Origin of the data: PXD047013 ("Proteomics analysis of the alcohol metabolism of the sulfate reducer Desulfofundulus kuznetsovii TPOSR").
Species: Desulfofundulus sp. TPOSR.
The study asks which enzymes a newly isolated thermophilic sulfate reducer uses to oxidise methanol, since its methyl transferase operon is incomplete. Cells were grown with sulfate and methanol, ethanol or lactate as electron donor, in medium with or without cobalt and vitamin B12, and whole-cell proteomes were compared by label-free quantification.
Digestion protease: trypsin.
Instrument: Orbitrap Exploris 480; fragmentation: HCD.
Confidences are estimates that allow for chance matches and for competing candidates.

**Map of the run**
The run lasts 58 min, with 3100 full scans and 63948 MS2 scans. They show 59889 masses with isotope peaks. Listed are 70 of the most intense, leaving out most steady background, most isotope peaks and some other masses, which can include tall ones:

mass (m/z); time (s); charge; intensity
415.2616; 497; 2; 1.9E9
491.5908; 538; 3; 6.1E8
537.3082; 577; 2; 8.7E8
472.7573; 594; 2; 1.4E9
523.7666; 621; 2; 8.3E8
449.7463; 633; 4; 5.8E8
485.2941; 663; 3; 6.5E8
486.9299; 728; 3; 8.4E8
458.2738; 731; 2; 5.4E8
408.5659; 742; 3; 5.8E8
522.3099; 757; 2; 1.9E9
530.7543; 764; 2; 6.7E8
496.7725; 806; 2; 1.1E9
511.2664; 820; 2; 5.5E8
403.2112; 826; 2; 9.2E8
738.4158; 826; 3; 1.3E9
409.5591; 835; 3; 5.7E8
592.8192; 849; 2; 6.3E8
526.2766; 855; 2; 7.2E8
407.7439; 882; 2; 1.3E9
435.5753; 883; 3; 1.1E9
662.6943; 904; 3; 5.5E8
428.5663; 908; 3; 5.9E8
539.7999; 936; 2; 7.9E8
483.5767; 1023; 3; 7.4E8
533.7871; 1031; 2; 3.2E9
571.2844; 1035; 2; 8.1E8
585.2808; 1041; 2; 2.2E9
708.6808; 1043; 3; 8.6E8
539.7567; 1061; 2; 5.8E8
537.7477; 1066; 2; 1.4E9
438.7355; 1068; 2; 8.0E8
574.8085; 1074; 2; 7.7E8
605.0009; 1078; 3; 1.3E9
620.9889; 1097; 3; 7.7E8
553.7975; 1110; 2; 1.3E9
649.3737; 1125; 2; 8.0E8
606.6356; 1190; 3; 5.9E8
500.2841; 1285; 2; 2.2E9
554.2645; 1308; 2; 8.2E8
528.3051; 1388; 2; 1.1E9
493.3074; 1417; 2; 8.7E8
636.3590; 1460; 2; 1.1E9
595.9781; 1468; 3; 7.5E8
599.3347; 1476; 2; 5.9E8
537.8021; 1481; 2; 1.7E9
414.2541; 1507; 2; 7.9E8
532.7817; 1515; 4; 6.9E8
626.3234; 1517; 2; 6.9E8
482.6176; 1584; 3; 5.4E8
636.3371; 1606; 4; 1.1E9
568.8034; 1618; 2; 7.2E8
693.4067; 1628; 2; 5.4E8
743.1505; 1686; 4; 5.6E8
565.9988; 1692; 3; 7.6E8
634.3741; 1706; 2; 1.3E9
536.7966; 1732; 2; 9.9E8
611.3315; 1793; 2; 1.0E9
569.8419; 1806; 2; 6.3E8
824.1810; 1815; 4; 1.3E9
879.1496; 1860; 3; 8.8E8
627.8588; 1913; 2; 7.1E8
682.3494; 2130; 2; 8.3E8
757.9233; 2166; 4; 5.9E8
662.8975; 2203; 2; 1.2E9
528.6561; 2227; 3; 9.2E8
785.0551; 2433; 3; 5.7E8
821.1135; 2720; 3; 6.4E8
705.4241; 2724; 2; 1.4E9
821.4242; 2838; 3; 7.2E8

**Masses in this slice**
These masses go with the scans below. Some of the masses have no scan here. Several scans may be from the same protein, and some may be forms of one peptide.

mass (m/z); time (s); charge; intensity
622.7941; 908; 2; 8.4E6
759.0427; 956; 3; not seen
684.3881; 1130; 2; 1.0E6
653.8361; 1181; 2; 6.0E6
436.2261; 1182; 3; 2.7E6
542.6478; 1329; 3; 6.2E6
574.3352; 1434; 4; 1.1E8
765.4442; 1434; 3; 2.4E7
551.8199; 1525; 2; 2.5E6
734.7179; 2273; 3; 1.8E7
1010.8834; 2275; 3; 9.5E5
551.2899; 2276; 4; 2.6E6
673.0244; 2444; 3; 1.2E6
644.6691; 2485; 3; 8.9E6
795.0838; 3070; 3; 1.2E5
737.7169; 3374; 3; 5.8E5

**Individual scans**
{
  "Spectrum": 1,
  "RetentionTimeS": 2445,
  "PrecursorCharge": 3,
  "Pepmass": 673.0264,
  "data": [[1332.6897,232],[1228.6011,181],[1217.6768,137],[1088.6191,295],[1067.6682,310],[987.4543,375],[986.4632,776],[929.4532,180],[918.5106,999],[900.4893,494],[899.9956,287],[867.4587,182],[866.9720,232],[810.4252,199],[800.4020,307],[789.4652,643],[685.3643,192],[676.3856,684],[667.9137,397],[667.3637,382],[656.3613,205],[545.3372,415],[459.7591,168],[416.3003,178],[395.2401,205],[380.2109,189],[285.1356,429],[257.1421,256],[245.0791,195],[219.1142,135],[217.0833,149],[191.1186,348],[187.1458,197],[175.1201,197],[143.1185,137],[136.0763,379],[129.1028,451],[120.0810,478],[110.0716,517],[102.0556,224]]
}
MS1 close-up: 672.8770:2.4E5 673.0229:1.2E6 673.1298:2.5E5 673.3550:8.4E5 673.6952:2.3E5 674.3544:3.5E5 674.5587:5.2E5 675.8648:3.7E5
Sequences that fit:
1. HFITSVDEGIEIMEKLR (prob. 0.90)
From: Glutamate 2,3-aminomutase (SAMN02745219_00692, A0A1M6CJ87, Desulfofundulus thermosubterraneus)
Fragment assignments: 102.0556: imm. E; 110.0716: imm. H; 120.0810: imm. F; 175.1201: y1; 217.0833: internal DE-CO; 245.0791: internal DE; 257.1421: a2; 285.1356: b2; 380.2109: b3-H2O; 395.2401: y6++; 416.3003: y3; 459.7591: y7++; 545.3372: y4; 667.3637: b6-H2O; 676.3856: y5; 685.3643: b6; 789.4652: y6; 800.4020: b7; 810.4252: y14++; 866.9720: y15++; 900.4893: y7-H2O; 918.5106: y7; 929.4532: b8; 986.4632: b9; 1088.6191: y9; 1217.6768: y10; 1228.6011: b11; 1332.6897: y11

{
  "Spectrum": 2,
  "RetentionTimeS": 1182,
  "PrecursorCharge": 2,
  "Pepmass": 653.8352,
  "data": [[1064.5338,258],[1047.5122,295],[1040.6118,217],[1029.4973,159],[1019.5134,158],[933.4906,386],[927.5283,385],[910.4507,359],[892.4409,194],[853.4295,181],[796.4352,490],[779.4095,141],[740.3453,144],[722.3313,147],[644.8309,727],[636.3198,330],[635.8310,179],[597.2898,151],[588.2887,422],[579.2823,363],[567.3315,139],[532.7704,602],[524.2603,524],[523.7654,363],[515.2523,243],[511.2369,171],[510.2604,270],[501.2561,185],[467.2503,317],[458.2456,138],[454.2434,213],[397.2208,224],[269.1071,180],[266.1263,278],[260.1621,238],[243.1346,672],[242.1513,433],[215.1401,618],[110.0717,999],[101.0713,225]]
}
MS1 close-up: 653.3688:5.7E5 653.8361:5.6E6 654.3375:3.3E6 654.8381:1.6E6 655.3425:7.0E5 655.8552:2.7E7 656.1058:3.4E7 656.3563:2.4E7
Sequences that fit:
1. EIMHTQLGHQL (prob. 0.99)
From: Translation initiation factor IF-3 (infC, A0A1M6F777, Desulfofundulus thermosubterraneus)
Fragment assignments: 101.0713: imm. Q; 110.0717: imm. H; 215.1401: a2; 242.1513: y2-H2O; 243.1346: b2; 260.1621: y2; 266.1263: internal HQ; 269.1071: internal MH; 397.2208: y3; 454.2434: y4; 458.2456: y8-H2O++; 467.2503: y8++; 511.2369: b4; 515.2523: b9-H2O++; 523.7654: y9-H2O++; 524.2603: b9++; 532.7704: y9++; 567.3315: y5; 579.2823: b10-H2O++; 588.2887: b10++; 644.8309: prec-H2O++; 722.3313: b6-H2O; 740.3453: b6; 779.4095: y7-NH3; 796.4352: y7; 853.4295: b7; 892.4409: b8-H2O; 910.4507: b8; 933.4906: y8; 1019.5134: a9; 1029.4973: b9-H2O; 1047.5122: b9; 1064.5338: y9

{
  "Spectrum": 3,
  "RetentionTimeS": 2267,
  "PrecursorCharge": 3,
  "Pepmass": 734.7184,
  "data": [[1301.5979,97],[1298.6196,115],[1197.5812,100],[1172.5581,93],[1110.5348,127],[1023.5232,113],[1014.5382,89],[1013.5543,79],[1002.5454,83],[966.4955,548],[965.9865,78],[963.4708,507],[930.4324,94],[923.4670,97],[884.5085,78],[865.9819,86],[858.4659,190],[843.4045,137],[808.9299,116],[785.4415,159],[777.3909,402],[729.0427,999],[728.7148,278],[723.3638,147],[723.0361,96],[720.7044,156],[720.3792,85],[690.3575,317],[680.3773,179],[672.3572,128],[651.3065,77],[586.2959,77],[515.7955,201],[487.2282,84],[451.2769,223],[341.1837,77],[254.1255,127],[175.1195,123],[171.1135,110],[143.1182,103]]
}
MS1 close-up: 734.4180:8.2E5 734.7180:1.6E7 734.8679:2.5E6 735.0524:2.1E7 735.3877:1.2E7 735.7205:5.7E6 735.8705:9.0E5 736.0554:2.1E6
Sequences that fit:
1. NRSEVQESLEEVLNRFPR (prob. 0.99)
From: Amino acid/amide ABC transporter ATP-binding protein 2, HAAT family (SAMN02745219_00933, A0A1M6DIN8, Desulfofundulus thermosubterraneus)
Fragment assignments: 175.1195: y1; 254.1255: b2-NH3; 451.2769: y7++; 487.2282: b4; 515.7955: y8++; 586.2959: b5; 651.3065: b11++; 672.3572: y5-NH3; 680.3773: y11++; 728.7148: prec-H2O+++; 729.0427: prec-NH3+++; 785.4415: y6-NH3; 808.9299: y13++; 843.4045: b7; 858.4659: y14++; 884.5085: y7-NH3; 930.4324: b8; 965.9865: b16++; 966.4955: y16++; 1013.5543: y8-NH3; 1172.5581: b10; 1301.5979: b11

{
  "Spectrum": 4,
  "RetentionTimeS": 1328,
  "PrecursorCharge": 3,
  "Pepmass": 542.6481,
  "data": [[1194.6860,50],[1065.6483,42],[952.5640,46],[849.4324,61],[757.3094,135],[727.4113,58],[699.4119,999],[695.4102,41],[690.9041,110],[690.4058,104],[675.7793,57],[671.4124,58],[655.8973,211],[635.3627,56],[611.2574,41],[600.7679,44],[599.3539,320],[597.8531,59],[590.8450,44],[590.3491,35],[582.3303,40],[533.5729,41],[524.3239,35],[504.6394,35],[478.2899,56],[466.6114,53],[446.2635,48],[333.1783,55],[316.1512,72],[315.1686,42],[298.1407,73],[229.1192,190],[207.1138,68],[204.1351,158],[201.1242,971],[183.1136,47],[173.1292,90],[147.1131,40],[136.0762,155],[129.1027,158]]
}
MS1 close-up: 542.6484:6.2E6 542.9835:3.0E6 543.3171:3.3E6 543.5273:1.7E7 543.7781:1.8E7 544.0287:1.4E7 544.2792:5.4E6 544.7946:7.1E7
Sequences that fit:
1. DLSIIERQPKLEGK (prob. 0.99)
From: Translation initiation factor IF-3 (infC, A0A1M6F777, Desulfofundulus thermosubterraneus)
Fragment assignments: 129.1027: y1-H2O; 147.1131: y1; 201.1242: a2; 204.1351: y2; 229.1192: b2; 298.1407: b3-H2O; 315.1686: y3-H2O; 316.1512: b3; 333.1783: y3; 446.2635: y4; 466.6114: y12+++; 478.2899: y8++; 582.3303: b10-NH3++; 590.3491: y10-H2O++; 590.8450: b10++; 599.3539: y10++; 655.8973: y11++; 671.4124: y6; 690.4058: y12-H2O++; 690.9041: y12-NH3++; 699.4119: y12++

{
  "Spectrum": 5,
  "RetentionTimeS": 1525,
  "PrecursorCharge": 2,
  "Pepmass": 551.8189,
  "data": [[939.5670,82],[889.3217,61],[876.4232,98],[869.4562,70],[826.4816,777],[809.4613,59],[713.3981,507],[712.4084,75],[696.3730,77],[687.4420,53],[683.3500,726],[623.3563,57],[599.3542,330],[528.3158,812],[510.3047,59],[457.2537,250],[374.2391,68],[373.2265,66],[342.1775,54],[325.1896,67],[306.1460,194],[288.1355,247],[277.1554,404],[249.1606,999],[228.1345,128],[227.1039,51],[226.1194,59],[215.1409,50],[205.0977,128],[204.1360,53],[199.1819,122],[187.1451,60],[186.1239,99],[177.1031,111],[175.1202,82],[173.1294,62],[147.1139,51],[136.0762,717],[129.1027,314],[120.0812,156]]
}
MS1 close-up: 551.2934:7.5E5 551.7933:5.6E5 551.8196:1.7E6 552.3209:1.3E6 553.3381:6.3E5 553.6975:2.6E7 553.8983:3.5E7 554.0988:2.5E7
Sequences that fit:
1. YIINAPGGLGK (prob. 0.99)
From: Glutamate 2,3-aminomutase (SAMN02745219_00692, A0A1M6CJ87, Desulfofundulus thermosubterraneus)
Fragment assignments: 129.1027: y1-H2O; 136.0762: imm. Y; 147.1139: y1; 186.1239: y2-H2O; 204.1360: y2; 226.1194: internal APG; 228.1345: internal IN; 249.1606: a2; 277.1554: b2; 325.1896: internal PGGL; 374.2391: y4; 528.3158: y6; 599.3542: y7; 696.3730: y8-NH3; 713.3981: y8; 809.4613: y9-NH3; 826.4816: y9; 939.5670: y10

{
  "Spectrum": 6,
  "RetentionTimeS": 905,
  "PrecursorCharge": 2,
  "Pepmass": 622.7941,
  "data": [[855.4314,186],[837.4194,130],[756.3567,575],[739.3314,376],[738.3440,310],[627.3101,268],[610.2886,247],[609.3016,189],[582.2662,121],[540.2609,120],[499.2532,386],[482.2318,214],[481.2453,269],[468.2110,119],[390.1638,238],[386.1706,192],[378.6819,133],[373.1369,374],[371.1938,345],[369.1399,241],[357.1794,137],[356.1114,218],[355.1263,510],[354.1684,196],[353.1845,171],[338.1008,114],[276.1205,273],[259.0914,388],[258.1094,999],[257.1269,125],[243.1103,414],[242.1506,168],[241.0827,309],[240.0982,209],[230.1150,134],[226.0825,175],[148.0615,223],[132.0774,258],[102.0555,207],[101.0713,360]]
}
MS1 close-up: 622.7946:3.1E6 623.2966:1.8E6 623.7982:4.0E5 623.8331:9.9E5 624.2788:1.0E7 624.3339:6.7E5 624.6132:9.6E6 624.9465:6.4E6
Sequences that fit:
1. QEIQQEVNQE (prob. 0.99)
From: Translation initiation factor IF-3 (infC, A0A1M6F777, Desulfofundulus thermosubterraneus)
Fragment assignments: 101.0713: a1; 102.0555: imm. E; 148.0615: y1; 230.1150: a2; 240.0982: b2-H2O; 241.0827: b2-NH3; 242.1506: internal IQ; 243.1103: internal NQ; 257.1269: internal QQ; 258.1094: b2; 259.0914: y2-NH3; 276.1205: y2; 353.1845: b3-H2O; 354.1684: b3-NH3; 357.1794: internal QEV; 371.1938: b3; 373.1369: y3-NH3; 386.1706: internal QQE; 390.1638: y3; 481.2453: b4-H2O; 482.2318: b4-NH3; 499.2532: b4; 609.3016: b5-H2O; 610.2886: b5-NH3; 627.3101: b5; 738.3440: b6-H2O; 739.3314: b6-NH3; 756.3567: b6; 837.4194: b7-H2O; 855.4314: b7

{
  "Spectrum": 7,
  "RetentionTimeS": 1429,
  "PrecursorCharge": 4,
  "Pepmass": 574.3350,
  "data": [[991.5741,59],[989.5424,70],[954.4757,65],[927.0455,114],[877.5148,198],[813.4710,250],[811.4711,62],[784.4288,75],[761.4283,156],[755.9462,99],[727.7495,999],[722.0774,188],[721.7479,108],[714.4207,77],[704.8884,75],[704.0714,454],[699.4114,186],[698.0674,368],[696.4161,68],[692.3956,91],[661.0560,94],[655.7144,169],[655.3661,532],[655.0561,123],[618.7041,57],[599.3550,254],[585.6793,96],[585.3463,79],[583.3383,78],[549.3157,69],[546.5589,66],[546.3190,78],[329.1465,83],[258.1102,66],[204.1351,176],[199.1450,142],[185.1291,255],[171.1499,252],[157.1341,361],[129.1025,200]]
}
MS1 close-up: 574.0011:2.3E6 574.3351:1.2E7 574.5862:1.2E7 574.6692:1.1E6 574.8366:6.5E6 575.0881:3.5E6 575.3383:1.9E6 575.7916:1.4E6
Against scan 4, this peptide measures about 668.39 Da heavier. The peaks in common include that scan's y2, y10++ and y12++.
Sequences that fit:
1. LAEQVKDLSIIERQPKLEGK (prob. 0.99)
From: Translation initiation factor IF-3 (infC, A0A1M6F777, Desulfofundulus thermosubterraneus)
Fragment assignments: 129.1025: y1-H2O; 157.1341: a2; 185.1291: b2; 204.1351: y2; 258.1102: internal EQ; 329.1465: internal AEQ; 549.3157: b10++; 585.3463: y15+++; 585.6793: y15+++ iso1; 599.3550: y10++; 661.0560: y17+++; 699.4114: y12++; 704.0714: y18+++; 727.7495: y19+++; 784.4288: b7; 813.4710: y14++; 877.5148: y15++; 927.0455: y16++

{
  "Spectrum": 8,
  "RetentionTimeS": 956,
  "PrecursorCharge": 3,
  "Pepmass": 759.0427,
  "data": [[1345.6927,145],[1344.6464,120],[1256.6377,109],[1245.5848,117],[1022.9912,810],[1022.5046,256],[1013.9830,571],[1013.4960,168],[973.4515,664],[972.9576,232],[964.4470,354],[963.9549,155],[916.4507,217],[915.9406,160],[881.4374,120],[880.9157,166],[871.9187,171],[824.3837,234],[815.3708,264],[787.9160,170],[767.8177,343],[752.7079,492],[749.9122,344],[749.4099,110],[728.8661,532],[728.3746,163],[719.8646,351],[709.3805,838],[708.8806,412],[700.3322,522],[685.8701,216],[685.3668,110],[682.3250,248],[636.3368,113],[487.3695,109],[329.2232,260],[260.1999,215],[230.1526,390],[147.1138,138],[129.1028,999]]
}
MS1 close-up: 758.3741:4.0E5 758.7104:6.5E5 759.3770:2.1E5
Sequences that fit: unknown

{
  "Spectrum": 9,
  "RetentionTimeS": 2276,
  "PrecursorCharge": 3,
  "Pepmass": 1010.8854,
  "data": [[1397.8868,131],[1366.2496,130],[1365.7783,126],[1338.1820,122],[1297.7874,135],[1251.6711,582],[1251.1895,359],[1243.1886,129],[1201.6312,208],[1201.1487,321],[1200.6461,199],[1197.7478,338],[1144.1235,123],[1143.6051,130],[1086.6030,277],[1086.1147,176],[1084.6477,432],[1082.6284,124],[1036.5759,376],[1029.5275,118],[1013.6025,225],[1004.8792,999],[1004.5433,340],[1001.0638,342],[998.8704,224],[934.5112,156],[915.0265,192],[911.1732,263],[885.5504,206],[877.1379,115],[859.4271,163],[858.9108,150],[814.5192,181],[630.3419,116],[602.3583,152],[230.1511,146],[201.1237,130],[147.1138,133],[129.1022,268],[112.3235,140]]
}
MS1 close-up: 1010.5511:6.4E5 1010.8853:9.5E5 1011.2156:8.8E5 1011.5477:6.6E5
Sequences that fit: unidentified

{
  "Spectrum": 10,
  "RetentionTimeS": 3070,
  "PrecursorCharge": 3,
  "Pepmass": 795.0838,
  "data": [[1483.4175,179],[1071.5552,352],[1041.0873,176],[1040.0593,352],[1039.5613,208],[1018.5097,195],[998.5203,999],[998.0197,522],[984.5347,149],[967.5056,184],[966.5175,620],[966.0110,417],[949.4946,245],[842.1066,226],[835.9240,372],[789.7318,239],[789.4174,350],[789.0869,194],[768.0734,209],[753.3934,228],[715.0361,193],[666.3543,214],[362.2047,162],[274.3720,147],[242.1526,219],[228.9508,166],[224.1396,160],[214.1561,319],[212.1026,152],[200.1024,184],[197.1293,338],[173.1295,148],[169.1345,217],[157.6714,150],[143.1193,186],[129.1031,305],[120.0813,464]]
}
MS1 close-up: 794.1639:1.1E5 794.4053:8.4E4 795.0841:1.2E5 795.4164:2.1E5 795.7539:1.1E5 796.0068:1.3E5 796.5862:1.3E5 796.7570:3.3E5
Sequences that fit:
1. QIFPNLTVM(ox)ENLLMGAYTRR (prob. 0.50)
2. QIFPNLTVMENLLM(ox)GAYTRR (prob. 0.35)
From: Amino acid/amide ABC transporter ATP-binding protein 2, HAAT family (SAMN02745219_00933, A0A1M6DIN8, Desulfofundulus thermosubterraneus)
Fragment assignments, assuming the first: 120.0813: imm. F; 214.1561: a2; 224.1396: b2-H2O; 242.1526: b2; 362.2047: y6++; 789.0869: prec-H2O+++; 789.4174: prec-NH3+++; 835.9240: y14++; 949.4946: y16++; 998.0197: y17++; 998.5203: y17++ iso1; 1039.5613: y18-CH4SO++; 1040.0593: y18-CH4SO++ iso1; 1071.5552: y18++

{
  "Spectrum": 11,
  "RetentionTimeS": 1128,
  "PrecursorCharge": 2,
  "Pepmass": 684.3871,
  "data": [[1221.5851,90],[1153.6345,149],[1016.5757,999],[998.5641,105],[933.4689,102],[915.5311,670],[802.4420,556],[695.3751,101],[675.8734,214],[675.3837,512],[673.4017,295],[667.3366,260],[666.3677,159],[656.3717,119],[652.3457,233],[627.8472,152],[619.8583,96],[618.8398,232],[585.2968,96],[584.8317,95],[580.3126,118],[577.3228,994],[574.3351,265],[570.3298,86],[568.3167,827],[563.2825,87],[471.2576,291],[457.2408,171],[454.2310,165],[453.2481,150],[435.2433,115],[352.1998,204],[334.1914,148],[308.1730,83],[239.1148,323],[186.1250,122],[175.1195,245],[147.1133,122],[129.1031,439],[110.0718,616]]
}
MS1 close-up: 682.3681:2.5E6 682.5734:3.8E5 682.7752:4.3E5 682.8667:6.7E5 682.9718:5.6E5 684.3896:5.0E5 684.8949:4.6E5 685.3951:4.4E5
Sequences that fit:
1. LTHTLEVAQISR (prob. 0.99)
From: Deoxyguanosinetriphosphate triphosphohydrolase-like protein (GFC01_02825, A0A6N7INM6, Desulfofundulus thermobenzoicus)
Fragment assignments: 110.0718: imm. H; 175.1195: y1; 239.1148: internal TH; 334.1914: b3-H2O; 352.1998: b3; 453.2481: b4; 568.3167: y10-H2O++; 574.3351: y5; 577.3228: y10++; 618.8398: y11-H2O++; 627.8472: y11++; 656.3717: y6-NH3; 673.4017: y6; 675.3837: prec-H2O++; 675.8734: prec-NH3++; 695.3751: b6; 802.4420: y7; 915.5311: y8; 998.5641: y9-H2O; 1016.5757: y9; 1153.6345: y10

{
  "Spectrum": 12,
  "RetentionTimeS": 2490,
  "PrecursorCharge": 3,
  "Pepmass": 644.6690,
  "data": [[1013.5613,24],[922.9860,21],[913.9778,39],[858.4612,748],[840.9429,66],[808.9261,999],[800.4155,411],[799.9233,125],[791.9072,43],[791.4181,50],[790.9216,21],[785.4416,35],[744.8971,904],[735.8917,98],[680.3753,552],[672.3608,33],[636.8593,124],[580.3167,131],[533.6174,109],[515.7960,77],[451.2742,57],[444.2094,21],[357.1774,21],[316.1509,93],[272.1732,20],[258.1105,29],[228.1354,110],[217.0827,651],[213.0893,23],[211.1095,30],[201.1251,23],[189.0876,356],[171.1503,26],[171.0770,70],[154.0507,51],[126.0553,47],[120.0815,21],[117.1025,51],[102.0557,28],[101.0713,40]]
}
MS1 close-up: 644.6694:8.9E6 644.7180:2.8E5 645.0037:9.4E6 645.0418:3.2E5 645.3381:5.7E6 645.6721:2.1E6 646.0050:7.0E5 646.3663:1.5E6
Relative to scan 3, the neutral mass is about 270.15 Da lighter. Shared peaks include scan 3's y7++, y8++, y11++, y13++ and y14++. Moved by the same mass: that scan's b4 to 217.0827 (b2 here), b5 to 316.1509 (b3 here).
Sequences that fit:
1. SEVQESLEEVLNRFPR (prob. 0.99)
From: Amino acid/amide ABC transporter ATP-binding protein 2, HAAT family (SAMN02745219_00933, A0A1M6DIN8, Desulfofundulus thermosubterraneus)
Fragment assignments: 101.0713: imm. Q; 102.0557: imm. E; 120.0815: imm. F; 189.0876: a2; 201.1251: internal SL; 217.0827: b2; 228.1354: internal VQ; 258.1105: internal QE; 272.1732: y2; 316.1509: b3; 357.1774: internal EVQ; 444.2094: b4; 451.2742: y7++; 515.7960: y8++; 580.3167: y9++; 636.8593: y10++; 672.3608: y5-NH3; 680.3753: y11++; 735.8917: y12-H2O++; 744.8971: y12++; 785.4416: y6-NH3; 799.9233: y13-H2O++; 800.4155: y13-NH3++; 808.9261: y13++; 858.4612: y14++; 913.9778: y15-H2O++; 922.9860: y15++; 1013.5613: y8-NH3

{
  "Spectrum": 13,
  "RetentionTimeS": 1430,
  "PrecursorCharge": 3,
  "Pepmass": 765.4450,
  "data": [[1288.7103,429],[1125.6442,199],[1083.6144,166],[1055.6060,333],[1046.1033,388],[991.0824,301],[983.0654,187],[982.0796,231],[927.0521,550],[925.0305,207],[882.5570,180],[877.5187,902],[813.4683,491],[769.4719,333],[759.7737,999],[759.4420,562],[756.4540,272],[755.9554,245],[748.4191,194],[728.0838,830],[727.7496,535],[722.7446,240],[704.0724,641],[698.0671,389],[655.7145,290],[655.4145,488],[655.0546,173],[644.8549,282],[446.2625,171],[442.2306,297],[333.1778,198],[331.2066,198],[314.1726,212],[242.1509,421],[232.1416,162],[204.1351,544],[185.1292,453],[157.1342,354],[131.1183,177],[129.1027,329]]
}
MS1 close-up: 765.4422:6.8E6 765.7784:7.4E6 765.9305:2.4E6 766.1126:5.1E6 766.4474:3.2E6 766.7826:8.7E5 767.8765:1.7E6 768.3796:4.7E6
Same neutral mass as scan 7, at another charge and at about the same time. The peaks in common include that scan's b2, y2, y14++, y15++, y16++, y18+++ and y19+++.
Sequences that fit:
1. LAEQVKDLSIIERQPKLEGK (prob. 0.99)
From: Translation initiation factor IF-3 (infC, A0A1M6F777, Desulfofundulus thermosubterraneus)
Fragment assignments: 129.1027: y1-H2O; 157.1342: a2; 185.1292: b2; 204.1351: y2; 314.1726: b3; 333.1778: y3; 442.2306: b4; 446.2625: y4; 704.0724: y18+++; 727.7496: y19+++; 728.0838: y19+++ iso1; 755.9554: y13++; 756.4540: y13++ iso1; 759.4420: prec-H2O+++; 759.7737: prec-NH3+++; 813.4683: y14++; 877.5187: y15++; 925.0305: b16++; 927.0521: y16++; 982.0796: y17-H2O++; 991.0824: y17++; 1046.1033: b18++; 1055.6060: y18++

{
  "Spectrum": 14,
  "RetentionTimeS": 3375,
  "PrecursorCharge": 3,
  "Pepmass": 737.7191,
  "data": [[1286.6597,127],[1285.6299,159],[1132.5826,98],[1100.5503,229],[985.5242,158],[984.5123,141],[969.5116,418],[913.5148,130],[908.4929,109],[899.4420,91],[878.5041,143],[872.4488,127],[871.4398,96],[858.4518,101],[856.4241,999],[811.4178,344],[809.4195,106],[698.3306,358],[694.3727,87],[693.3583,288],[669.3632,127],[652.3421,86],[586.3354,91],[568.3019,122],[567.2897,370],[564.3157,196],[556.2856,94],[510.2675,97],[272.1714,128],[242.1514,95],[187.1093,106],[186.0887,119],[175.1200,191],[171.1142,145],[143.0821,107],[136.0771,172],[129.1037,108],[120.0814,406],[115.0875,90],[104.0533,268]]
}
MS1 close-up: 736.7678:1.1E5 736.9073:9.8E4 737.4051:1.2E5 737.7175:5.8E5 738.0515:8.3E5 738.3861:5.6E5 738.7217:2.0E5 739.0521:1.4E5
Sequences that fit:
1. QIFPNLTVMENLLMGAYTR (prob. 0.90)
From: Amino acid/amide ABC transporter ATP-binding protein 2, HAAT family (SAMN02745219_00933, A0A1M6DIN8, Desulfofundulus thermosubterraneus)
Fragment assignments: 104.0533: imm. M; 120.0814: imm. F; 136.0771: imm. Y; 175.1200: y1; 242.1514: b2; 510.2675: y4; 567.2897: y5; 698.3306: y6; 811.4178: y7; 913.5148: b8

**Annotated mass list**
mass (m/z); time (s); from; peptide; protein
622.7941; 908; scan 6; QEIQQEVNQE; infC
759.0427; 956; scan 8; unlabelled; -
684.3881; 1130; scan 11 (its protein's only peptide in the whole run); LTHTLEVAQISR; Deoxyguanosinetriphosphate triphosphohydrolase-like protein (A0A6N7INM6) (rests on one peptide)
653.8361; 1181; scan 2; EIMHTQLGHQL; infC
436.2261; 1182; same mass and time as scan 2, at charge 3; EIMHTQLGHQL; infC
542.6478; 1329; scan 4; DLSIIERQPKLEGK; infC
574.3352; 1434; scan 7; LAEQVKDLSIIERQPKLEGK; infC
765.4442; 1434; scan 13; LAEQVKDLSIIERQPKLEGK; infC
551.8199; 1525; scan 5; YIINAPGGLGK; Glutamate 2,3-aminomutase (A0A1M6CJ87)
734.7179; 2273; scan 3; NRSEVQESLEEVLNRFPR; Amino acid/amide ABC transporter ATP-binding protein 2, HAAT family (A0A1M6DIN8)
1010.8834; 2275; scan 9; unlabelled; -
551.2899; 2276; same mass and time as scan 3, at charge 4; NRSEVQESLEEVLNRFPR; Amino acid/amide ABC transporter ATP-binding protein 2, HAAT family (A0A1M6DIN8)
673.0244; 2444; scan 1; HFITSVDEGIEIMEKLR; Glutamate 2,3-aminomutase (A0A1M6CJ87)
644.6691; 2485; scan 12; SEVQESLEEVLNRFPR; Amino acid/amide ABC transporter ATP-binding protein 2, HAAT family (A0A1M6DIN8)
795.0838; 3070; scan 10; QIFPNLTVM(ox)ENLLMGAYTRR (site uncertain); Amino acid/amide ABC transporter ATP-binding protein 2, HAAT family (A0A1M6DIN8)
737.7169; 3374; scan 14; QIFPNLTVMENLLMGAYTR; Amino acid/amide ABC transporter ATP-binding protein 2, HAAT family (A0A1M6DIN8)

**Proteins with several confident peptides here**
- Scans 1 and 5: 2 peptides of Glutamate 2,3-aminomutase (SAMN02745219_00692, A0A1M6CJ87, Desulfofundulus thermosubterraneus). These scans cover residues 351-367 and 378-388 of its 420 residues.
- Scans 2, 4, 6, 7 and 13: 4 peptides of Translation initiation factor IF-3 (infC, A0A1M6F777, Desulfofundulus thermosubterraneus). These scans cover residues 140-150, 154-173 and 195-204 of its 204 residues.
- Scans 3, 10, 12 and 14: 4 peptides of Amino acid/amide ABC transporter ATP-binding protein 2, HAAT family (SAMN02745219_00933, A0A1M6DIN8, Desulfofundulus thermosubterraneus). These scans cover residues 87-124 of its 240 residues.